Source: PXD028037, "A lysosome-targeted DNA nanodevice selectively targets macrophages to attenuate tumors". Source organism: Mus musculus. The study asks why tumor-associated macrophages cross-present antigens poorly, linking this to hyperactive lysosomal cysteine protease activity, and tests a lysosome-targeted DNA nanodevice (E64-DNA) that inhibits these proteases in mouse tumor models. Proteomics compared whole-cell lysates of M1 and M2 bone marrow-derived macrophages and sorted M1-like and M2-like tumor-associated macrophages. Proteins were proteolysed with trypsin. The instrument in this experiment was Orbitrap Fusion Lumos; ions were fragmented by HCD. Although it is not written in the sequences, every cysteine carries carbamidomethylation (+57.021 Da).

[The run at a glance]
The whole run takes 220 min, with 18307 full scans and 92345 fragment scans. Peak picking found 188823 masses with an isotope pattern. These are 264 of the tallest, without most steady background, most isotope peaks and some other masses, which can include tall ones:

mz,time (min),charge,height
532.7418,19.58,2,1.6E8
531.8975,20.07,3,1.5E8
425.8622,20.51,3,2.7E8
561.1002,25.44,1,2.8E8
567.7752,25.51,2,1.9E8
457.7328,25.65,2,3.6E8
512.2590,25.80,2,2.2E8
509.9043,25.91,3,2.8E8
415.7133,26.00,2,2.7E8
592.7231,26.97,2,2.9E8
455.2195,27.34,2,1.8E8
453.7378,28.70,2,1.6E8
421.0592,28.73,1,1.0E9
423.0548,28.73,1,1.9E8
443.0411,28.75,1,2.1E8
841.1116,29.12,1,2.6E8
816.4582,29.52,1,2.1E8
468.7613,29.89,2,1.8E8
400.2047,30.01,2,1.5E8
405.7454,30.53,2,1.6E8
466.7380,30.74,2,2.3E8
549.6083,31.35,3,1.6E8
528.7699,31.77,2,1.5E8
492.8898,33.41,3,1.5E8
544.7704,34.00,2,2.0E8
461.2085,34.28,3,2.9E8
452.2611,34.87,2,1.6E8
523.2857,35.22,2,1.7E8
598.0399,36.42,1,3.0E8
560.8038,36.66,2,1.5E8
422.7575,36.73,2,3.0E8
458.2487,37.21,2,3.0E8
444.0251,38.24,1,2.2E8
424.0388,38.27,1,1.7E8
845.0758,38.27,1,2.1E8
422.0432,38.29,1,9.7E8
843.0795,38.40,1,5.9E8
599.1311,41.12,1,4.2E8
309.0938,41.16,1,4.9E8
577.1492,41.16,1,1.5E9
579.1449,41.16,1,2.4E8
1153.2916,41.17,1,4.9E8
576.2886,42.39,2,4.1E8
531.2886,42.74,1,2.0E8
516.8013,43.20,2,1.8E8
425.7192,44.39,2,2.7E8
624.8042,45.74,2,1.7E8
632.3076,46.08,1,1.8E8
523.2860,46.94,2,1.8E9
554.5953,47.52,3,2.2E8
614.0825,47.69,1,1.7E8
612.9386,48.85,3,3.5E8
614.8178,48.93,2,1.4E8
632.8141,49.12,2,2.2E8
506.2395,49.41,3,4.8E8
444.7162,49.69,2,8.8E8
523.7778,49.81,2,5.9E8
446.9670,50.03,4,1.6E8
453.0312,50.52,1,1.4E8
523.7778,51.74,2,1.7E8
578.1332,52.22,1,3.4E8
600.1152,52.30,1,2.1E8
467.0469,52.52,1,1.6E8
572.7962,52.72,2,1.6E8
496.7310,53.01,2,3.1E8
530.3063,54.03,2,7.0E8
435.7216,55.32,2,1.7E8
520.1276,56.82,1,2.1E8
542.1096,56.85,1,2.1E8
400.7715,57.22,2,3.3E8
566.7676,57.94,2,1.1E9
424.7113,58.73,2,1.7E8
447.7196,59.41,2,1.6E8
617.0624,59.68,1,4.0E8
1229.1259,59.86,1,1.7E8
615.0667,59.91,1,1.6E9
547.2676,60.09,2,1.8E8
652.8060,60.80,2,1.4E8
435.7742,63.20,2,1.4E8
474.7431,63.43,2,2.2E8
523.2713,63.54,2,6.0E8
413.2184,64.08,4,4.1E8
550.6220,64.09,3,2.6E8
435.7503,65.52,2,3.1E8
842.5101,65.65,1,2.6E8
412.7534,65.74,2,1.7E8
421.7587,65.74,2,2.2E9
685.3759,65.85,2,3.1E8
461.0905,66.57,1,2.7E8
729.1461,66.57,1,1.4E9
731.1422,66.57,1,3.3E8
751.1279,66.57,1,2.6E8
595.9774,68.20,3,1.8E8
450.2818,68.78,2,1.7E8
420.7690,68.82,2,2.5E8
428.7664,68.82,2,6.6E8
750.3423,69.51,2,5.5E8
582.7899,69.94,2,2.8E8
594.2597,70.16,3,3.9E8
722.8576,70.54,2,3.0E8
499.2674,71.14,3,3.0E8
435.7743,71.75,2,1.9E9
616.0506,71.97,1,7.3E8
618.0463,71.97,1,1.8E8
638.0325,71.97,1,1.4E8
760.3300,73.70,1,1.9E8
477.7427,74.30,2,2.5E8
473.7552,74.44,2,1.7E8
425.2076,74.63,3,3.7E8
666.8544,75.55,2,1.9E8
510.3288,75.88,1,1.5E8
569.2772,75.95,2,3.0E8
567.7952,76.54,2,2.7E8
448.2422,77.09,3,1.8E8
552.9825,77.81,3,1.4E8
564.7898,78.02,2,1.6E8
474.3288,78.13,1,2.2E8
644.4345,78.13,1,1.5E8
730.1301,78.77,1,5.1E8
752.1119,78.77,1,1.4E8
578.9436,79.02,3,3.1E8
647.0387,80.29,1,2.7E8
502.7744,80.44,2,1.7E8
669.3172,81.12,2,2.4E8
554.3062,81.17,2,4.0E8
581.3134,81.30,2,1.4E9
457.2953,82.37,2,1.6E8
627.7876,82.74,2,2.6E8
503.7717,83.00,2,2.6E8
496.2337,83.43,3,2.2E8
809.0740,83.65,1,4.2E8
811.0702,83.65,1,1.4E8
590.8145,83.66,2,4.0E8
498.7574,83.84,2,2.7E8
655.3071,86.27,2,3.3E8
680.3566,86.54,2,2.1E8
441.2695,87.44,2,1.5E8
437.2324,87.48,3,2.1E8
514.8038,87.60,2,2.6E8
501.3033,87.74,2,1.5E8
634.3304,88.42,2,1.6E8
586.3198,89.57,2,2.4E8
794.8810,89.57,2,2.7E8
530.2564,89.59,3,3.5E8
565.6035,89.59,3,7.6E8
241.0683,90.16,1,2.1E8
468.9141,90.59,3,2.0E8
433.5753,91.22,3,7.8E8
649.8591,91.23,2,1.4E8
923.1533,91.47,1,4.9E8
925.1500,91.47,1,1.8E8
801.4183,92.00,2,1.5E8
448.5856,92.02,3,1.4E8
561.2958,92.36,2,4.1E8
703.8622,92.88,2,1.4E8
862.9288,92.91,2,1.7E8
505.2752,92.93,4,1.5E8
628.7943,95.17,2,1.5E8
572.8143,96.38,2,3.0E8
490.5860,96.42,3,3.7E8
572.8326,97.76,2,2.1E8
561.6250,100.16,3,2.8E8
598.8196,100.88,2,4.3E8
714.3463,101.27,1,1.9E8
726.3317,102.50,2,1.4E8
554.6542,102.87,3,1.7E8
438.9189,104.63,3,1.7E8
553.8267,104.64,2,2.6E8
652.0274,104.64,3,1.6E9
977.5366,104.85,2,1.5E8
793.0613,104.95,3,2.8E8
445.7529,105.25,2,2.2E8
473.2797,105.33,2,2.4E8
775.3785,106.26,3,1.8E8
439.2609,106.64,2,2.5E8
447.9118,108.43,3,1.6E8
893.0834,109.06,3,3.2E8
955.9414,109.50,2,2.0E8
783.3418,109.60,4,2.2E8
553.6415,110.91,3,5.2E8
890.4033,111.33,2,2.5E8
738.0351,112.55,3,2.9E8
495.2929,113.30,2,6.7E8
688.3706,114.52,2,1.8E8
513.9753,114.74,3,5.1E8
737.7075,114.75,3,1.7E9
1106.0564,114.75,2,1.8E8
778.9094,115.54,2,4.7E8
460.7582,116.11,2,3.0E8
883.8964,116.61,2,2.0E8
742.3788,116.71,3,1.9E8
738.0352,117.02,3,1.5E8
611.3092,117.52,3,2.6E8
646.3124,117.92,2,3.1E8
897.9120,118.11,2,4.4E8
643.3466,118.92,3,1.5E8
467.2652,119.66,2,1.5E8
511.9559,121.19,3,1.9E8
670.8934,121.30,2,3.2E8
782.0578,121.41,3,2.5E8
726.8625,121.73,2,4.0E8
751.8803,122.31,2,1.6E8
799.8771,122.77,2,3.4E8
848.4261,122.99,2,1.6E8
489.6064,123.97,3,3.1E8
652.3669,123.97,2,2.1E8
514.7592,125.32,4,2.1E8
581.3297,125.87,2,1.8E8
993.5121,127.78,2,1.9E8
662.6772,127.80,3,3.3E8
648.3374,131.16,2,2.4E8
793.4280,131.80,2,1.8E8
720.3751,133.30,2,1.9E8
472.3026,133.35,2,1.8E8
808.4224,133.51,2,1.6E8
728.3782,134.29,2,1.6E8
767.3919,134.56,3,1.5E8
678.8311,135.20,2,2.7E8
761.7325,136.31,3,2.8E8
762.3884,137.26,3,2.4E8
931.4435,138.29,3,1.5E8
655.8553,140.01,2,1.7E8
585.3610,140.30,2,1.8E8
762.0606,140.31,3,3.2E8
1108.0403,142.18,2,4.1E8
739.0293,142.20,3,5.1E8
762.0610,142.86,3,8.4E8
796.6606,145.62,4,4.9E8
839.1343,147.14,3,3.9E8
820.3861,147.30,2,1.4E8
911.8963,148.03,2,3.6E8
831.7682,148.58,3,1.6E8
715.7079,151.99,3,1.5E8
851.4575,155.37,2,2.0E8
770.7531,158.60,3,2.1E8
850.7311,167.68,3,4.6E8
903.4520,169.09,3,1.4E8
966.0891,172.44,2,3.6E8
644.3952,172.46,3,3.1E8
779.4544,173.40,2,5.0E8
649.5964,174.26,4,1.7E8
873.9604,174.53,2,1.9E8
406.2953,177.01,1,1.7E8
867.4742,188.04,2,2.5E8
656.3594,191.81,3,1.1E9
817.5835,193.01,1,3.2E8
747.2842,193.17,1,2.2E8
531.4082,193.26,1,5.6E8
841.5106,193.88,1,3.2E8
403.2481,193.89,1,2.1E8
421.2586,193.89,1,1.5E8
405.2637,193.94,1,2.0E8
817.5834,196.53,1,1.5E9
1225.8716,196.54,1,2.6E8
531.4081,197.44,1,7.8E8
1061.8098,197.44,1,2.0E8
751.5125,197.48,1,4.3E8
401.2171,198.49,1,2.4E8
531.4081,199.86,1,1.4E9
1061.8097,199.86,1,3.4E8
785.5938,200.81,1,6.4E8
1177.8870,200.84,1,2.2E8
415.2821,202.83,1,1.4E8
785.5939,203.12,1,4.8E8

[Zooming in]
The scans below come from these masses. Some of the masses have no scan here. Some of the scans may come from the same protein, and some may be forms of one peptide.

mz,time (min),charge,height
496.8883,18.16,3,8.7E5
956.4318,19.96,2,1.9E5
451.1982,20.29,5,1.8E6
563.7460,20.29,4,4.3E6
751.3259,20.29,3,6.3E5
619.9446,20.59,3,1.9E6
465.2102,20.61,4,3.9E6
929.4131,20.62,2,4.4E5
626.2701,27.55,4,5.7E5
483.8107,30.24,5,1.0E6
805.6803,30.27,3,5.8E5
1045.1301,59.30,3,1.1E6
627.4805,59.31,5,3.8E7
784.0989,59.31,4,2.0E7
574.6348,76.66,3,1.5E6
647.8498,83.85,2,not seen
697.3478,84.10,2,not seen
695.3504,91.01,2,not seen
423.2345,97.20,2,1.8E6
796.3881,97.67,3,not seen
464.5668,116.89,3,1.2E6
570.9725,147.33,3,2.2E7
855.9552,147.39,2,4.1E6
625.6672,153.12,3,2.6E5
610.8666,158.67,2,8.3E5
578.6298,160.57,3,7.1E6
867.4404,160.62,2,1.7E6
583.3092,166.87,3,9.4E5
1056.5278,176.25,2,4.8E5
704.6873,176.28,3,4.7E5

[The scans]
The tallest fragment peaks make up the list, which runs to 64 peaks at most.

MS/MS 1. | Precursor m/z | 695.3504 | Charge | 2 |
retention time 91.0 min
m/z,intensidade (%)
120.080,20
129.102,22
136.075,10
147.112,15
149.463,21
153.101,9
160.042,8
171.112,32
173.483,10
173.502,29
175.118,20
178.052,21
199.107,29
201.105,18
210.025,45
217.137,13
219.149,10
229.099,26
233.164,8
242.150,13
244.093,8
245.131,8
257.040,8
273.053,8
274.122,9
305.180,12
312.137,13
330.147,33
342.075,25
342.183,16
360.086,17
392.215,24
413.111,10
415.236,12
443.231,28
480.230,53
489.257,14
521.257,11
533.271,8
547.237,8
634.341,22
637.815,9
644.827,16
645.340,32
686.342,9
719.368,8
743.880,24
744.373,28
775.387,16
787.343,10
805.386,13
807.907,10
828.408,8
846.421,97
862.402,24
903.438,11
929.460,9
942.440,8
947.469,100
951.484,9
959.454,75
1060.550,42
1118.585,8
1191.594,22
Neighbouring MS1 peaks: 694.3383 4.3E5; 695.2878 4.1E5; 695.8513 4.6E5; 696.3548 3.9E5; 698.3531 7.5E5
Fragment annotation:
147.11  y1
305.18  y3
392.22  y4
521.26  y5
634.34  y6
846.42  y8
947.47  y9
1060.55  y10
1191.59  y11
644.83  y12^2
199.11  b2
330.15  b3
443.23  b4
129.10  y1-18
828.41  y8-18
929.46  y9-18
312.14  b3-18
171.11  a2
415.24  a4
686.34  p-18^2
342.18  internal PMI
Call: TPMITPDLESGTK
Chance of being right: 99%

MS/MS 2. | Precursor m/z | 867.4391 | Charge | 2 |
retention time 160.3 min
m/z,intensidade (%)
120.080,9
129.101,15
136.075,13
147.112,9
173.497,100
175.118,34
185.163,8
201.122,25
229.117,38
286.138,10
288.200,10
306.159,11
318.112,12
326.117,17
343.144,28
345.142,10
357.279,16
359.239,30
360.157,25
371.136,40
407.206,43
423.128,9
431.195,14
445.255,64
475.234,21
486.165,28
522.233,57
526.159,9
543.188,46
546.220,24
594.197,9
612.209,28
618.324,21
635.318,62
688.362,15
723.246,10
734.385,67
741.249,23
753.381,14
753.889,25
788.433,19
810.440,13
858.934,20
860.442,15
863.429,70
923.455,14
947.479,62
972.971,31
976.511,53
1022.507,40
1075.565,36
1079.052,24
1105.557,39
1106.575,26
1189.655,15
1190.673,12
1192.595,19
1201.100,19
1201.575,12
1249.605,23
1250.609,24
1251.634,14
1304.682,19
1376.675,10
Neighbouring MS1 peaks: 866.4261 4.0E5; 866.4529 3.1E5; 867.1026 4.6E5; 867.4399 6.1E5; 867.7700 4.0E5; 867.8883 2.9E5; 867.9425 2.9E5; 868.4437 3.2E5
Fragment annotation:
175.12  y1
359.24  y3
618.32  y6
860.44  y8
947.48  y9
1075.57  y10
753.38  y14^2
229.12  b2
360.16  b3
431.20  b4
546.22  b5
201.12  a2
286.14  internal GDL
318.11  internal MAD
753.89  y14^2 13C
Call: DLMADLKSEISGDLAR
Chance of being right: 99%

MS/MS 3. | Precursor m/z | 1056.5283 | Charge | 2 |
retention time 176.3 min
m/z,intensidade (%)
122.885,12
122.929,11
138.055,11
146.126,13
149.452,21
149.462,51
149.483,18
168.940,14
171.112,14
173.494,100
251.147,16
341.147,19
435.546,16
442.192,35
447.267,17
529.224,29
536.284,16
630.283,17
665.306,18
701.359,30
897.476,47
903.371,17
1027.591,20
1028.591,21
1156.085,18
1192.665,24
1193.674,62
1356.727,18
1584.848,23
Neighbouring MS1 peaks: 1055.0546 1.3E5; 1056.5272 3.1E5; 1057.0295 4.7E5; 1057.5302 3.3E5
Fragment annotation:
701.36  y6
897.48  y8
1192.67  y11
442.19  b4
529.22  b5
171.11  a2
341.15  internal PQD
447.27  internal PVHL
Call: TPQDSPMYPVVPVHLDGIF
Chance of being right: 90%

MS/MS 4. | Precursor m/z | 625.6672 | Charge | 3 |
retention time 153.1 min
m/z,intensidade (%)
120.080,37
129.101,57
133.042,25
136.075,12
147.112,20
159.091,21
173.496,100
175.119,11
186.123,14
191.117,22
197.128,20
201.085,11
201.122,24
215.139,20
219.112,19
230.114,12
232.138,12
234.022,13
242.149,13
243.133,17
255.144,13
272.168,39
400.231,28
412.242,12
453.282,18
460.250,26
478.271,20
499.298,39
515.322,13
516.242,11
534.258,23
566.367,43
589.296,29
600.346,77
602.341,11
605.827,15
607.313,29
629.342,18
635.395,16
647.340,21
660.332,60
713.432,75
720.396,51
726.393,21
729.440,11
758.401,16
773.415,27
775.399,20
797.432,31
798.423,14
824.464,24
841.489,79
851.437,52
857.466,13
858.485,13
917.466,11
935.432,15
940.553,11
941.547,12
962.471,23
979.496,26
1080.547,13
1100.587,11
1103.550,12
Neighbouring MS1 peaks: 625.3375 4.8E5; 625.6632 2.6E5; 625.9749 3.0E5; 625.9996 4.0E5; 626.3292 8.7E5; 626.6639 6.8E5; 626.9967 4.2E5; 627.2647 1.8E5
Fragment annotation:
175.12  y1
272.17  y2
400.23  y3
499.30  y4
600.35  y5
713.43  y6
841.49  y7
940.55  y8
1100.59  y9
219.11  b2
534.26  b5
647.34  b6
775.40  b7
935.43  b8
255.14  y2-17
824.46  y7-17
412.24  y7-18^2
605.83  y10-18^2
516.24  b5-18
191.12  a2
120.08  imm F
133.04  imm C(cam)
Call: FASDLLQCVQLTVQPR
Chance of being right: 99%
Probable second peptide in the scan: AGKPVICATQMLESMIK (3+), giving y1 147.11, b5 453.28, y4 478.27, b6 566.37, y5 607.31, y6 720.40, b7 726.39, b8 797.43, y7 851.44, y8 979.50, y9 1080.55

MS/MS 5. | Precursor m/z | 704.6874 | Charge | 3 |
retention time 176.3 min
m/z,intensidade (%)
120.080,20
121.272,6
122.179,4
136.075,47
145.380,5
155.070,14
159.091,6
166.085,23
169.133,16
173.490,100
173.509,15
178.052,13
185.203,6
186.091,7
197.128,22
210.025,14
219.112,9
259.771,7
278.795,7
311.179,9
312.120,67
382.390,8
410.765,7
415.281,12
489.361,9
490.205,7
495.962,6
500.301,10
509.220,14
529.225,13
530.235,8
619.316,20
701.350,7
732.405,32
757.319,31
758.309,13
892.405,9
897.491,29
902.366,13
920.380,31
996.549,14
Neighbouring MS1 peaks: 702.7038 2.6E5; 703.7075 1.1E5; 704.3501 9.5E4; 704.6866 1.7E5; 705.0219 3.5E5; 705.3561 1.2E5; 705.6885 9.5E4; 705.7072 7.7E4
Same neutral mass as scan 3, at another charge and at about the same time. Shared peaks include that scan's b5, y6 and y8.
Fragment annotation:
166.09  y1
701.35  y6
897.49  y8
996.55  y9
529.23  b5
757.32  b7
920.38  b8
902.37  b8-18
619.32  internal PVHLDG
120.08  imm F
136.08  imm Y
Call: TPQDSPMYPVVPVHLDGIF
Chance of being right: 90%

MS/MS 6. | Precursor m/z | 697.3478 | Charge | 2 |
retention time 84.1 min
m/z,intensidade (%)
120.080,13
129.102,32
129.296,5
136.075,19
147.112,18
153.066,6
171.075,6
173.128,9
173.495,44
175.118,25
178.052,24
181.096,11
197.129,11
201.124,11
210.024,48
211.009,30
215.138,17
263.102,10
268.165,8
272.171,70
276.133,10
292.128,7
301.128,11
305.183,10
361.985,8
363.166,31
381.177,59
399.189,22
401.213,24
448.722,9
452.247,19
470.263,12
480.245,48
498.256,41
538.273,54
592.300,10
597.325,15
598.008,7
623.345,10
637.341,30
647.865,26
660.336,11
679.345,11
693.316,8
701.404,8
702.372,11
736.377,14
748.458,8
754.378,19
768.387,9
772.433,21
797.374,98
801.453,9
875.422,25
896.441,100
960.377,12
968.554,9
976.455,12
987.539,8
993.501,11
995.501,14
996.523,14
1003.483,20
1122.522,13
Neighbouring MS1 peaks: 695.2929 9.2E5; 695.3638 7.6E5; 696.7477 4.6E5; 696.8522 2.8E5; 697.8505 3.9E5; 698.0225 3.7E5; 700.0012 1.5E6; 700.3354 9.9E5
Fragment annotation:
175.12  y1
272.17  y2
401.21  y3
538.27  y4
637.34  y5
797.37  y6
896.44  y7
448.72  y7^2
995.50  y8
592.30  y10^2
399.19  b4
498.26  b5
597.33  b6
1122.52  b10
381.18  b4-18
480.25  b5-18
976.46  b9-17
470.26  a5
173.13  internal TV-28
201.12  internal TV
Call: (pyro)-QVSTVVCVHEPR
Chance of being right: 99%

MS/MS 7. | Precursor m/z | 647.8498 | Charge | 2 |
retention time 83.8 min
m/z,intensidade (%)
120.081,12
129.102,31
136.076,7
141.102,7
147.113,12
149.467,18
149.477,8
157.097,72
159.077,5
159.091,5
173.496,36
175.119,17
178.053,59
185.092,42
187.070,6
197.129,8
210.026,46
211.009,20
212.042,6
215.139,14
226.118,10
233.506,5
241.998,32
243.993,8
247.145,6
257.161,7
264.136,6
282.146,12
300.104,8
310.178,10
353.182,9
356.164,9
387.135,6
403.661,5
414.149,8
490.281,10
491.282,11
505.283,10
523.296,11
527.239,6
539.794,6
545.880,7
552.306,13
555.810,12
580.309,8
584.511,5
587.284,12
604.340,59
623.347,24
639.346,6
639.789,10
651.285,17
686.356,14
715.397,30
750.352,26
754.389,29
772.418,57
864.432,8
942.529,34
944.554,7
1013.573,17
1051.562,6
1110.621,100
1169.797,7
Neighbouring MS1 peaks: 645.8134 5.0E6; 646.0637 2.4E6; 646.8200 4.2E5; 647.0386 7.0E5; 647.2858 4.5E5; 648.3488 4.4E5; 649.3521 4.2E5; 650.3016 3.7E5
Fragment annotation:
175.12  y1
490.28  y4
715.40  y6
772.42  y7
942.53  y9
1013.57  y10
1110.62  y11
555.81  y11^2
604.34  y12^2
185.09  b2
282.15  b3
353.18  b4
523.30  b6
580.31  b7
264.14  b3-18
505.28  b6-18
157.10  a2
639.35  p-17^2
226.12  internal PQ
120.08  imm F
Call: SPPAGLGPQPAFR
Chance of being right: 99%

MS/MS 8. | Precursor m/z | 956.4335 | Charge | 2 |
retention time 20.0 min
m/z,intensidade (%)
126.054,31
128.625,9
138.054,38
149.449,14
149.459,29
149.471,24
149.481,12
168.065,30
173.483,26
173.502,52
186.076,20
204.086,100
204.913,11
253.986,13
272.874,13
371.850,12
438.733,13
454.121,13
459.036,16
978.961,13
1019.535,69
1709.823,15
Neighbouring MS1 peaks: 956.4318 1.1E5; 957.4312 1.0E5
Fragment annotation:
1709.82  y15
Call: DSAQNDRYGFNAPATER
Chance of being right: 60%

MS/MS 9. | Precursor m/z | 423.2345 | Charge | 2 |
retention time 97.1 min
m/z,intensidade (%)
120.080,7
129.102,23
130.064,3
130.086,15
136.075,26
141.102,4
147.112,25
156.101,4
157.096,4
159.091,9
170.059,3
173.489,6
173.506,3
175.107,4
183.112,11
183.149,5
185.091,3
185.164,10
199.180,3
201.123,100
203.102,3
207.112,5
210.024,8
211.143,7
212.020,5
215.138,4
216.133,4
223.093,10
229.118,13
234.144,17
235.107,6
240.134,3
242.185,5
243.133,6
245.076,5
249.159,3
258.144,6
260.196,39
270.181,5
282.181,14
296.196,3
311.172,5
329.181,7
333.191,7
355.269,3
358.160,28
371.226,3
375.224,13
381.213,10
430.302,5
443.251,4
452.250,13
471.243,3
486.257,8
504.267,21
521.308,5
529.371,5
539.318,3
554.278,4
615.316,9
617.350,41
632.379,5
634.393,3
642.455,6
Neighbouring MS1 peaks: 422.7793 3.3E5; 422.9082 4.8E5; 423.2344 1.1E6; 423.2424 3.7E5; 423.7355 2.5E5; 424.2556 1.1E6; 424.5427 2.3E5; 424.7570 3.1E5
Fragment annotation:
147.11  y1
260.20  y2
375.22  y3
504.27  y4
617.35  y5
229.12  b2
471.24  b4
129.10  y1-18
130.09  y1-17
242.19  y2-18
486.26  y4-18
201.12  a2
443.25  a4
215.14  internal IE-28
243.13  internal IE
245.08  internal ED
358.16  internal IED
Call: DLIEDLK
Chance of being right: 99%
Probable second peptide in the scan: EKPLALYAFSK (3+), giving y2 234.14, b2 258.14, y3 381.21, y4 452.25, b5 539.32, y5 615.32

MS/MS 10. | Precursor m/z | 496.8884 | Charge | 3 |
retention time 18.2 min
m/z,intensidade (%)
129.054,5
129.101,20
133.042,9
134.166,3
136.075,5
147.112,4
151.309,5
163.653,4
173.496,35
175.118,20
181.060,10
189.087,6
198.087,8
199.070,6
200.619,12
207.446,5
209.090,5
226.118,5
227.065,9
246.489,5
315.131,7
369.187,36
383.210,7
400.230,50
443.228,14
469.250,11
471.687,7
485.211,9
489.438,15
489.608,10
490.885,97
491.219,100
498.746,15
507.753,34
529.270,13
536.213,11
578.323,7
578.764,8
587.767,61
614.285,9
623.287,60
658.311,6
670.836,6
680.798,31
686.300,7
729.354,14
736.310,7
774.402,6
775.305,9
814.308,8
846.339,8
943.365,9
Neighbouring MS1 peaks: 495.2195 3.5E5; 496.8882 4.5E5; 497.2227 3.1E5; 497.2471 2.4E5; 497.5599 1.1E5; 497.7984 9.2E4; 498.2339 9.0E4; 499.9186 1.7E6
Fragment annotation:
175.12  y1
400.23  y3
200.62  y3^2
529.27  y4
658.31  y5
729.35  y6
443.23  y7^2
507.75  y8^2
587.77  y9^2
623.29  y10^2
680.80  y11^2
315.13  b3
383.21  y3-17
498.75  y8-18^2
578.76  y9-18^2
614.29  y10-18^2
227.07  b2-17
814.31  b7-17
943.37  b8-17
471.69  b8-18^2
536.21  b9-18^2
490.89  p-18^3
491.22  p-17^3
226.12  internal PQ
133.04  imm C(cam)
Call: QDACERAEEPQR
Chance of being right: 99%

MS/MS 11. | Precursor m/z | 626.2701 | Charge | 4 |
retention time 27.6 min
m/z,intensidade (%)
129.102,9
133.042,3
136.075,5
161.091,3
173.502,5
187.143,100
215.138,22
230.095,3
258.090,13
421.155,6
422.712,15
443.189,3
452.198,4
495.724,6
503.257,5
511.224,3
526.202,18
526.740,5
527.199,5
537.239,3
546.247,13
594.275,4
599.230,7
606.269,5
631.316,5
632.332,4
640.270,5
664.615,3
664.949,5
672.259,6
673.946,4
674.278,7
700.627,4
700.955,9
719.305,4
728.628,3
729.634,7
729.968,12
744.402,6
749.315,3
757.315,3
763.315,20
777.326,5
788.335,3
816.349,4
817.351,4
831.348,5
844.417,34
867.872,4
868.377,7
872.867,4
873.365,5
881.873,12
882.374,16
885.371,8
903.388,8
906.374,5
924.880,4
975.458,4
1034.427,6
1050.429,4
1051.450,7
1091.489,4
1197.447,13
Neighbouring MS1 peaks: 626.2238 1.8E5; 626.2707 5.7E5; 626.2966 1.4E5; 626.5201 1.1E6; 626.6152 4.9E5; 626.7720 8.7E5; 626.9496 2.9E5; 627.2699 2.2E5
Fragment annotation:
526.20  y4
1197.45  y9
599.23  y9^2
924.88  y15^2
1050.43  y18^2
700.63  y18^3
729.63  y19^3
763.32  y20^3
215.14  b2
187.14  a2
421.16  internal PYC
672.26  internal PYCNH
133.04  imm C(cam)
136.08  imm Y
700.96  y18^3 13C
729.97  y19^3 13C
Call: TLTSGGHAEHEGKPYCNHPCYS
Chance of being right: 85%

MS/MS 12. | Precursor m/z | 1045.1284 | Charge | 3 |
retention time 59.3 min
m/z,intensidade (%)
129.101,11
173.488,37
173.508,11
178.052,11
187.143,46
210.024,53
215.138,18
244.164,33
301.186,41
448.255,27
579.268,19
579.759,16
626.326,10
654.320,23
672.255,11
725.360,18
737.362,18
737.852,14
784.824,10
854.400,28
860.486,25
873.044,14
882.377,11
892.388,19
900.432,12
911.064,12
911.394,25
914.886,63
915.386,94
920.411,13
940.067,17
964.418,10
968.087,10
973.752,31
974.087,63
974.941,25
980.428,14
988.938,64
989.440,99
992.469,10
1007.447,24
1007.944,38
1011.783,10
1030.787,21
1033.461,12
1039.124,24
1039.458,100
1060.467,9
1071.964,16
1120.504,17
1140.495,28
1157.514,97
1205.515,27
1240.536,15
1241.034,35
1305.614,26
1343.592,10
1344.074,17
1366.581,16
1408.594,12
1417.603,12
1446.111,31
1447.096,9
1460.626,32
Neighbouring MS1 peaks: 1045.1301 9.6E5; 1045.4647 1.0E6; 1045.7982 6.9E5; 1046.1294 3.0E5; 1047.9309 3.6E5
Compared with scan 11, this peptide measures about 631.31 Da heavier. The peaks in common include scan 11's b2. Shifted by that mass, divided by the ion's charge: that scan's y4 to 1157.51 (y10 here), y9^2 to 914.89 (y15^2 here), y15^2 to 1240.54 (y21^2 here), y19^3 to 940.07 (y25^3 here), y20^3 to 973.75 (y26^3 here).
Fragment annotation:
244.16  y2
301.19  y3
448.26  y4
737.36  y7
900.43  y8
1060.47  y9
1157.51  y10
579.27  y10^2
1408.59  y12
784.82  y13^2
914.89  y15^2
1007.45  y17^2
1071.96  y18^2
1140.50  y19^2
1240.54  y21^2
940.07  y25^3
973.75  y26^3
215.14  b2
654.32  b7
725.36  b8
854.40  b9
1120.50  b11
1305.61  b13
920.41  b17^2
988.94  b18^2
129.10  y1-18
911.39  b17-18^2
980.43  b18-17^2
187.14  a2
626.33  a7
1039.12  p-18^3
1039.46  p-17^3
672.26  internal PYCNH
915.39  y15^2 13C
974.09  y26^3 13C
989.44  b18^2 13C
1007.94  y17^2 13C
1241.03  y21^2 13C
Call: TLTSGGHAEHEGKPYCNHPCYSAMFGPK
Chance of being right: 99%

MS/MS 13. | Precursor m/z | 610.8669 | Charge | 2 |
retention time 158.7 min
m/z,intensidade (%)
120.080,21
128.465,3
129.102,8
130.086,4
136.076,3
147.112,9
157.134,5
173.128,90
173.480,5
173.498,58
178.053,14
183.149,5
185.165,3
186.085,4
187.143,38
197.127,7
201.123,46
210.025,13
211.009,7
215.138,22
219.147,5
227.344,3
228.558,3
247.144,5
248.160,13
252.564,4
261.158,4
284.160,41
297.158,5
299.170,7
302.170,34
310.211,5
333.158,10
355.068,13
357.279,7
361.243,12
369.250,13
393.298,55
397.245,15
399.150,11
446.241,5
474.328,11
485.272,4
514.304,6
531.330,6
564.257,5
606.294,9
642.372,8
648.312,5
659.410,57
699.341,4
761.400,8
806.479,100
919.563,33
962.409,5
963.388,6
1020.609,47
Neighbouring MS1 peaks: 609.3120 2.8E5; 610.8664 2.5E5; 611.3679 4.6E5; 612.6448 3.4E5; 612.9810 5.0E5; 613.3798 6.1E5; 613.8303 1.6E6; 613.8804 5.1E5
Fragment annotation:
147.11  y1
248.16  y2
361.24  y3
474.33  y4
659.41  y6
806.48  y7
919.56  y8
1020.61  y9
201.12  b2
302.17  b3
129.10  y1-18
130.09  y1-17
642.37  y6-17
284.16  b3-18
397.25  b4-18
173.13  a2
186.09  internal GQ
187.14  internal LT-28
197.13  internal LT-18
215.14  internal LT
261.16  internal LF
299.17  internal GQL
446.24  internal LFGQ
120.08  imm F
Call: SLTLFGQLLTK
Chance of being right: 99%

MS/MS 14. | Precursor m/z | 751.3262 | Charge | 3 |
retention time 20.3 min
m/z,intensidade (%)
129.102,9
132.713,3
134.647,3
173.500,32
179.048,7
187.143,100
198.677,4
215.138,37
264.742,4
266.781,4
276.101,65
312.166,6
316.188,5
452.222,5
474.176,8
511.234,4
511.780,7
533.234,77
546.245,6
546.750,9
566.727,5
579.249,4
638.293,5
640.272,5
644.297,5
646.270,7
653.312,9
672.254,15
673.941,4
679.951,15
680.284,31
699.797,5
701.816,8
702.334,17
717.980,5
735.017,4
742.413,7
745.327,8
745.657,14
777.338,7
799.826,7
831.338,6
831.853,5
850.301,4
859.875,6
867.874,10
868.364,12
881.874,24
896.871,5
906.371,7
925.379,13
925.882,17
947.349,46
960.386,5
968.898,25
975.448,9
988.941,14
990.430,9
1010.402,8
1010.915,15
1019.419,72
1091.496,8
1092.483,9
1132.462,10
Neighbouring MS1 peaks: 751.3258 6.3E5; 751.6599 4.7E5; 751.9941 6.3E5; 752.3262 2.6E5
Against scan 11, this peptide measures about 250.09 Da lighter. Shared peaks include that scan's b2. Shifted by that mass, divided by the ion's charge: that scan's y4 to 276.10 (y2 here), y9 to 947.35 (y7 here), y9^2 to 474.18 (y7^2 here), y15^2 to 799.83 (y13^2 here), y18^2 to 925.38 (y16^2 here).
Fragment annotation:
179.05  y1
276.10  y2
850.30  y6
947.35  y7
474.18  y7^2
1132.46  y9
566.73  y9^2
699.80  y11^2
799.83  y13^2
868.36  y14^2
896.87  y15^2
925.38  y16^2
968.90  y17^2
1019.42  y18^2
679.95  y18^3
215.14  b2
316.19  b3
653.31  b13^2
988.94  b18^2
960.39  y17-17^2
1010.40  y18-18^2
1010.92  y18-17^2
644.30  b13-18^2
187.14  a2
745.33  p-18^3
745.66  p-17^3
452.22  internal HEGK
672.25  internal PYCNH
680.28  y18^3 13C
925.88  y16^2 13C
Call: TLTSGGHAEHEGKPYCNHPC
Chance of being right: 99%

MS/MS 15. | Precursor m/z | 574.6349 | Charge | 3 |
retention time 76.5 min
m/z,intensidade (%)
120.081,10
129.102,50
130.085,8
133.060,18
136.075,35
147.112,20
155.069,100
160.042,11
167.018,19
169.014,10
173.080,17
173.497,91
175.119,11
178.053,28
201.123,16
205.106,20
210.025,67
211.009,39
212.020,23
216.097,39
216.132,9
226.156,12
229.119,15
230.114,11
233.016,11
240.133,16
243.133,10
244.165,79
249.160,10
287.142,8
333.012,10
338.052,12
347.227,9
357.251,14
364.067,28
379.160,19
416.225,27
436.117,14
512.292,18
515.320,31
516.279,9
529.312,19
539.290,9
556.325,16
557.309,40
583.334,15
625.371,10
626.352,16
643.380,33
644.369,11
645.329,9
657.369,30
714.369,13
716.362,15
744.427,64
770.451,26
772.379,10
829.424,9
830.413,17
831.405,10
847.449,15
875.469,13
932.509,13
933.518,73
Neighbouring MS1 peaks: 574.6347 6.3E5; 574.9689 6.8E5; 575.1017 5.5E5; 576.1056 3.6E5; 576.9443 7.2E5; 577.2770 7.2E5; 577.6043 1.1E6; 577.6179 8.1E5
Fragment annotation:
147.11  y1
244.17  y2
357.25  y3
515.32  y5
643.38  y6
744.43  y7
875.47  y8
129.10  y1-18
130.09  y1-17
226.16  y2-18
249.16  y5-18^2
625.37  y6-18
626.35  y6-17
240.13  b2-17
120.08  b2-18^2
516.28  b4-17
645.33  b5-17
716.36  b6-17
829.42  b7-18
830.41  b7-17
136.08  imm Y
Call: QKYLEANMTQSALPK
Chance of being right: 99%

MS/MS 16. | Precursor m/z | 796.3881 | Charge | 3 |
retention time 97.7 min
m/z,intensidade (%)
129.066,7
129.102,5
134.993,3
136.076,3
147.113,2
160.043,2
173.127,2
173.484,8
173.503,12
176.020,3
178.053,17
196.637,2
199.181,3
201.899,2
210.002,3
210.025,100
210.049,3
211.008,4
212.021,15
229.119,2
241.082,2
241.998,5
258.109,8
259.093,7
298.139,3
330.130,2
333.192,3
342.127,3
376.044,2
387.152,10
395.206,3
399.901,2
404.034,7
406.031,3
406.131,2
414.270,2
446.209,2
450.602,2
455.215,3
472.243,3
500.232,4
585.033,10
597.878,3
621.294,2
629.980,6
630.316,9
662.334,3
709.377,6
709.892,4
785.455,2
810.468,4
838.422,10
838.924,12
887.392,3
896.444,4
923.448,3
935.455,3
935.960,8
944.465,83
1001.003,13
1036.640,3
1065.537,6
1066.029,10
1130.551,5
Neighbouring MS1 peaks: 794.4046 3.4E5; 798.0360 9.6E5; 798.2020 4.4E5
Fragment annotation:
395.21  y3
709.38  y12^2
838.42  y14^2
944.47  y16^2
1001.00  y17^2
1065.54  y18^2
129.07  b2
258.11  b3
387.15  b4
500.23  b5
935.46  y16-18^2
935.96  y16-17^2
923.45  b17-18^2
472.24  a5
330.13  internal AEE
342.13  internal PDE
455.22  internal ELPD
136.08  imm Y
838.92  y14^2 13C
1066.03  y18^2 13C
Call: GAEELPDEESRVHSTLLEYGR
Chance of being right: 90%

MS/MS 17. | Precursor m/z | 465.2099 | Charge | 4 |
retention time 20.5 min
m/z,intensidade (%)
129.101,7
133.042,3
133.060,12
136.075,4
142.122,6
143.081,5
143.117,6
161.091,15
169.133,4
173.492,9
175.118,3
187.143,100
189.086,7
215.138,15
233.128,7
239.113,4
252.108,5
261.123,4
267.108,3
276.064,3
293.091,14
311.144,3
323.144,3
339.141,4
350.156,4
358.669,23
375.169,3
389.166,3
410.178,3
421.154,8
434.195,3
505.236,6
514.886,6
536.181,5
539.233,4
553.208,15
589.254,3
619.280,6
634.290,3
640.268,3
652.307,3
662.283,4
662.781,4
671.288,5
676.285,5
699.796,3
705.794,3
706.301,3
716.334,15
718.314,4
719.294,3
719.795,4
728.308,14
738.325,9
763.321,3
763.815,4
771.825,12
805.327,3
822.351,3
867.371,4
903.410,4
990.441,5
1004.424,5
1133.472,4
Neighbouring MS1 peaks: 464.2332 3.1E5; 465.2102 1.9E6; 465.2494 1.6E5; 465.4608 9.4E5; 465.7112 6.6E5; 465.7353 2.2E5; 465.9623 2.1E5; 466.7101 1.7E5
Against scan 14, this peptide measures about 394.15 Da lighter. Shared peaks include that scan's b2. Shifted by that mass, divided by the ion's charge: scan 14's y7 to 553.21 (y4 here), y9 to 738.33 (y6 here), y14^2 to 671.29 (y11^2 here), y15^2 to 699.80 (y12^2 here), y16^2 to 728.31 (y13^2 here).
Fragment annotation:
133.06  y1
293.09  y2
553.21  y4
738.33  y6
867.37  y7
1004.42  y8
1133.47  y9
671.29  y11^2
699.80  y12^2
728.31  y13^2
771.83  y14^2
514.89  y14^3
822.35  y15^2
215.14  b2
276.06  y2-17
536.18  y4-17
662.28  y11-18^2
662.78  y11-17^2
719.29  y13-18^2
719.80  y13-17^2
763.32  y14-17^2
187.14  a2
161.09  internal TS-28
189.09  internal TS
233.13  internal PY-28
239.11  internal EH-28
252.11  internal GGH
261.12  internal PY
267.11  internal EH
323.14  internal GGHA
339.14  internal SGGH
421.15  internal PYC
133.04  imm C(cam)
136.08  imm Y
Call: TLTSGGHAEHEGKPYCN
Chance of being right: 99%

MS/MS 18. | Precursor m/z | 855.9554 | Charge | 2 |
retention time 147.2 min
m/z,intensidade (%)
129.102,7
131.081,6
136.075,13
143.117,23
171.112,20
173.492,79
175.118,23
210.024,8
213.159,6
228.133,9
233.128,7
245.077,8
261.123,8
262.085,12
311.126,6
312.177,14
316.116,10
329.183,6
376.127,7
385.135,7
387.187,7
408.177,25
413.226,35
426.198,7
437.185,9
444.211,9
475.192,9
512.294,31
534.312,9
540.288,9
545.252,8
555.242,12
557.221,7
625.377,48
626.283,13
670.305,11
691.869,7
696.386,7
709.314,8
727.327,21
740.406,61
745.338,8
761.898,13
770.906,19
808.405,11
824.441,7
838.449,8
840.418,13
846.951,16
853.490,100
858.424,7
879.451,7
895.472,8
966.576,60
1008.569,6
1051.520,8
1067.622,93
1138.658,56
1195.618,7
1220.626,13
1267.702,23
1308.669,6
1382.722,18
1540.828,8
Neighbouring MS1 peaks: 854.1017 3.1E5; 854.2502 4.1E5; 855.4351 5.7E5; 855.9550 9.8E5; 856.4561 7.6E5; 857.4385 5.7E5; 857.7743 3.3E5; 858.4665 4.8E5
Fragment annotation:
175.12  y1
312.18  y2
413.23  y3
512.29  y4
625.38  y5
740.41  y6
853.49  y7
966.58  y8
1067.62  y9
534.31  y9^2
1138.66  y10
1267.70  y11
1382.72  y12
691.87  y12^2
770.91  y14^2
171.11  b2
228.13  b3
329.18  b4
444.21  b5
745.34  b8
858.42  b9
761.90  y14-18^2
426.20  b5-18
555.24  b6-18
626.28  b7-18
727.33  b8-18
840.42  b9-18
143.12  a2
846.95  p-18^2
213.16  internal IV
245.08  internal DE
316.12  internal DEA
387.19  internal IGTD
Call: GIGTDEATIIDIVTHR
Chance of being right: 99%

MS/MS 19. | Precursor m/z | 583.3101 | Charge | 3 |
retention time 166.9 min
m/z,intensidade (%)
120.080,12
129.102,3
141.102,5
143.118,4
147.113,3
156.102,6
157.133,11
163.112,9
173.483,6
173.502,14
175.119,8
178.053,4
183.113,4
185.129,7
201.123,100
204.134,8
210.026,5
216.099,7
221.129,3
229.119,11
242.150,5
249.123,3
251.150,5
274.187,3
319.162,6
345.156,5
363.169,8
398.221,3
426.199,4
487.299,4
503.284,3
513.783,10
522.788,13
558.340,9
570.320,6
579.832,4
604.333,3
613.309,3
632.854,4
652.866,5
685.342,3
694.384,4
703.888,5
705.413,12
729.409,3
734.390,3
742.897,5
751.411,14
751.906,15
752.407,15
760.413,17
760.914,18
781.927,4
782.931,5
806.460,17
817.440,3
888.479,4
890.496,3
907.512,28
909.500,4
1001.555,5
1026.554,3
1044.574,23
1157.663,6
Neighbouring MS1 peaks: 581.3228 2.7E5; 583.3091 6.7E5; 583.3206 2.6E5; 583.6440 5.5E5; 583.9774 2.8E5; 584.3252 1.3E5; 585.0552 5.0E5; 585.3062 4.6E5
Fragment annotation:
175.12  y1
274.19  y2
487.30  y4
558.34  y5
705.41  y6
806.46  y7
907.51  y8
1044.57  y9
522.79  y9^2
1157.66  y10
652.87  y11^2
760.41  y13^2
229.12  b2
890.50  y8-17
1026.55  y9-18
513.78  y9-18^2
570.32  y10-18^2
694.38  y12-18^2
751.41  y13-18^2
751.91  y13-17^2
426.20  b4-18
201.12  a2
216.10  internal NT
345.16  internal NTF-18
363.17  internal NTF
398.22  internal FLH
120.08  imm F
752.41  y13-17^2 13C
760.91  y13^2 13C
Call: DINTFLHTTFANVVR
Chance of being right: 99%

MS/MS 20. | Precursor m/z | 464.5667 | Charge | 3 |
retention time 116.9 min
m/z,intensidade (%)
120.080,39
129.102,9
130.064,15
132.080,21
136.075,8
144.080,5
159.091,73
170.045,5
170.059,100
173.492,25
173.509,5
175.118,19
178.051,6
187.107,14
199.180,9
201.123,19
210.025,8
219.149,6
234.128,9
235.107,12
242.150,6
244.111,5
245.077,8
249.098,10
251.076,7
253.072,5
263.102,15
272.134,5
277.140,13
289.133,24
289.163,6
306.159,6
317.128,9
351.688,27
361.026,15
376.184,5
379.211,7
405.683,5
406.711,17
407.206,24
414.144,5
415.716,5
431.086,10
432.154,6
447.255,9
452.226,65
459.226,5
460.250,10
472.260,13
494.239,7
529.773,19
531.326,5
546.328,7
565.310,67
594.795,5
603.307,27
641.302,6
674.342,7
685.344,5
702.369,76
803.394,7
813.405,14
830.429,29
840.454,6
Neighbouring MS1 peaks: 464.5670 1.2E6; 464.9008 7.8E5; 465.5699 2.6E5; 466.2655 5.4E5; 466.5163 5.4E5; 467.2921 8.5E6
Fragment annotation:
175.12  y1
289.16  y2
452.23  y3
565.31  y4
702.37  y5
351.69  y5^2
830.43  y6
415.72  y6^2
472.26  y7^2
529.77  y8^2
603.31  y9^2
272.13  y2-17
685.34  y5-17
813.41  y6-17
407.21  y6-17^2
594.80  y9-17^2
405.68  b6-17^2
306.16  a2
235.11  internal FD-28
242.15  internal IQ
263.10  internal FD
376.18  internal FDI
379.21  internal IQH
494.24  internal DIQH
120.08  imm F
136.08  imm Y
159.09  imm W
Call: WFDIQHIYNR
Chance of being right: 99%

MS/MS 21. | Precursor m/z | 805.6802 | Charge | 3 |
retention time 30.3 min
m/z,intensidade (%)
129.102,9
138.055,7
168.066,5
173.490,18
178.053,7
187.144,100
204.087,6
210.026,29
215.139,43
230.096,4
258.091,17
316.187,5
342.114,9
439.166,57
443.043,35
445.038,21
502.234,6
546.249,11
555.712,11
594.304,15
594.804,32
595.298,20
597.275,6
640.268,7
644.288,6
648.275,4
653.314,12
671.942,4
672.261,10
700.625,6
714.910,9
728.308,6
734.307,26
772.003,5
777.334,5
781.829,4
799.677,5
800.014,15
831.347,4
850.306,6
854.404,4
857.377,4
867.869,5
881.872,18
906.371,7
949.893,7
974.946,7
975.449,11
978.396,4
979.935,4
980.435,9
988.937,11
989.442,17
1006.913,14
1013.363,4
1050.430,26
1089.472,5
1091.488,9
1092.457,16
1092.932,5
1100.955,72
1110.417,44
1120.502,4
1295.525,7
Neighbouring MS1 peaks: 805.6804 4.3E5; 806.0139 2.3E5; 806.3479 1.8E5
Compared with scan 11, the neutral mass is about 87.03 Da lighter. The peaks in common include scan 11's b2. Shifted by that mass, divided by the ion's charge: scan 11's y4 to 439.17 (y3 here), y9 to 1110.42 (y8 here), y9^2 to 555.71 (y8^2 here), y18^2 to 1006.91 (y17^2 here), y19^3 to 700.63 (y18^3 here).
Fragment annotation:
342.11  y2
439.17  y3
850.31  y6
1013.36  y7
1110.42  y8
555.71  y8^2
1295.53  y10
648.28  y10^2
949.89  y15^2
978.40  y16^2
1006.91  y17^2
1050.43  y18^2
700.63  y18^3
1100.96  y19^2
734.31  y19^3
772.00  y20^3
215.14  b2
316.19  b3
854.40  b9
1120.50  b11
653.31  b13^2
988.94  b18^2
979.94  b18-18^2
980.44  b18-17^2
187.14  a2
799.68  p-18^3
800.01  p-17^3
230.10  internal PC-28
258.09  internal PC
672.26  internal PYCNH
989.44  b18^2 13C
Call: TLTSGGHAEHEGKPYCNHPCY
Chance of being right: 99%

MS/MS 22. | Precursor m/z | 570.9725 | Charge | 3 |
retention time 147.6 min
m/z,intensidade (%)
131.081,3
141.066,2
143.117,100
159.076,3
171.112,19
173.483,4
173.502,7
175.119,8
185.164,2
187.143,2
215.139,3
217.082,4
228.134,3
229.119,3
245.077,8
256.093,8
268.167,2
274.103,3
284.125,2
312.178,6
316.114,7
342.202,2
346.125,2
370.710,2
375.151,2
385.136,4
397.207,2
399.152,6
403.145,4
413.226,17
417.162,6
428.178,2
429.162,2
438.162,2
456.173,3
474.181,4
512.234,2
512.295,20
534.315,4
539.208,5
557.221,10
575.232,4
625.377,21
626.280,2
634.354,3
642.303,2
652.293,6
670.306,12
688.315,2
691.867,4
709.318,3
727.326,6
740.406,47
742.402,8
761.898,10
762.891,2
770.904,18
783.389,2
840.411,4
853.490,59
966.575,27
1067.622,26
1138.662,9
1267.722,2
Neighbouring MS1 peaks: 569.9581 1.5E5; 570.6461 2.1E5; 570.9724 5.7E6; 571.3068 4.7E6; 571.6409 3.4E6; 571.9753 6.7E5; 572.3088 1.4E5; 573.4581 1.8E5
The same neutral mass as scan 18, at another charge and at about the same time. Shared peaks include scan 18's y6, y7, y8, y9, y9^2, y10, y12^2 and y14^2.
Fragment annotation:
175.12  y1
312.18  y2
413.23  y3
512.30  y4
625.38  y5
740.41  y6
370.71  y6^2
853.49  y7
966.58  y8
1067.62  y9
534.32  y9^2
1138.66  y10
634.35  y11^2
691.87  y12^2
770.90  y14^2
171.11  b2
228.13  b3
761.90  y14-18^2
626.28  b7-18
727.33  b8-18
840.41  b9-18
143.12  a2
131.08  internal GT-28
141.07  internal GT-18
159.08  internal GT
187.14  internal TI-28
215.14  internal TI
217.08  internal TD
229.12  internal ID
245.08  internal DE
256.09  internal GTD-18
274.10  internal GTD
316.11  internal DEA
342.20  internal IID
346.13  internal TDE
403.15  internal GTDE
417.16  internal TDEA
Call: GIGTDEATIIDIVTHR
Chance of being right: 99%

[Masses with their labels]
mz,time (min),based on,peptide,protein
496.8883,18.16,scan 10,QDACERAEEPQR,Plxna1
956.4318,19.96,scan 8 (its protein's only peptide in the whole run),DSAQNDRYGFNAPATER (uncertain),"Exph5, if the peptide is right (rests on one peptide)"
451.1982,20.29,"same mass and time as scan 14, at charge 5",TLTSGGHAEHEGKPYCNHPC,Crip1
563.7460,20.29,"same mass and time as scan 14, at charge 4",TLTSGGHAEHEGKPYCNHPC,Crip1
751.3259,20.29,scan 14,TLTSGGHAEHEGKPYCNHPC,Crip1
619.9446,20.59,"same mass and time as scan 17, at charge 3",TLTSGGHAEHEGKPYCN,Crip1
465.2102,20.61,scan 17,TLTSGGHAEHEGKPYCN,Crip1
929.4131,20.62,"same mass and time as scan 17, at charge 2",TLTSGGHAEHEGKPYCN,Crip1
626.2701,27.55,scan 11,TLTSGGHAEHEGKPYCNHPCYS,Crip1
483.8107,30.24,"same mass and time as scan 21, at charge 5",TLTSGGHAEHEGKPYCNHPCY,Crip1
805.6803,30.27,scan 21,TLTSGGHAEHEGKPYCNHPCY,Crip1
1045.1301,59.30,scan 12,TLTSGGHAEHEGKPYCNHPCYSAMFGPK,Crip1
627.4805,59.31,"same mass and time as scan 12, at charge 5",TLTSGGHAEHEGKPYCNHPCYSAMFGPK,Crip1
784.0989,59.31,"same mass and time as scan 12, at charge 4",TLTSGGHAEHEGKPYCNHPCYSAMFGPK,Crip1
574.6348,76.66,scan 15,QKYLEANMTQSALPK,Ola1
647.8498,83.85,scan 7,SPPAGLGPQPAFR,Plxna1
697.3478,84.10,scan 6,(pyro)-QVSTVVCVHEPR,Nagpa
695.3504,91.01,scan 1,TPMITPDLESGTK,Plxna1
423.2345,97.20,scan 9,DLIEDLK,Anxa6 (or a close relative)
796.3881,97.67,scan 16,GAEELPDEESRVHSTLLEYGR,Ccdc93
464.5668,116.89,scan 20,WFDIQHIYNR,Rnase2a
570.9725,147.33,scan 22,GIGTDEATIIDIVTHR,Anxa6
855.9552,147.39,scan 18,GIGTDEATIIDIVTHR,Anxa6
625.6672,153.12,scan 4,FASDLLQCVQLTVQPR,Plxna1
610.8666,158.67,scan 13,SLTLFGQLLTK,Plxna1
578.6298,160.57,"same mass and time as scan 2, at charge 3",DLMADLKSEISGDLAR,Anxa6
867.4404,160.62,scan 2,DLMADLKSEISGDLAR,Anxa6
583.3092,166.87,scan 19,DINTFLHTTFANVVR,Rnase2a
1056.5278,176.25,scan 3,TPQDSPMYPVVPVHLDGIF,Rnase2a
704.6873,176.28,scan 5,TPQDSPMYPVVPVHLDGIF,Rnase2a

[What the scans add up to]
- Scans 1, 4, 7, 10 and 13: 5 peptides of Plexin-A1 (Plxna1, P70206). These scans cover residues 28-40, 542-569, 1352-1362 and 1638-1650 of its 1894 residues.
- Scans 2, 9, 18 and 22: 3 peptides of Annexin A6 (Anxa6, P14824). These scans cover residues 69-75, 378-393 and 412-427 of its 673 residues. 1 of the peptides could also come from a close relative.
- Scans 3, 5, 19 and 20: 3 peptides of Eosinophil-associated, ribonuclease A family, member 11 (Rnase2a, Q8K196). These scans cover residues 33-42, 63-77 and 137-155 of its 155 residues.
- Scans 11, 12, 14, 17 and 21: 5 peptides of Cysteine-rich protein 1 (Crip1, P63254). These scans cover residues 37-64 of its 77 residues.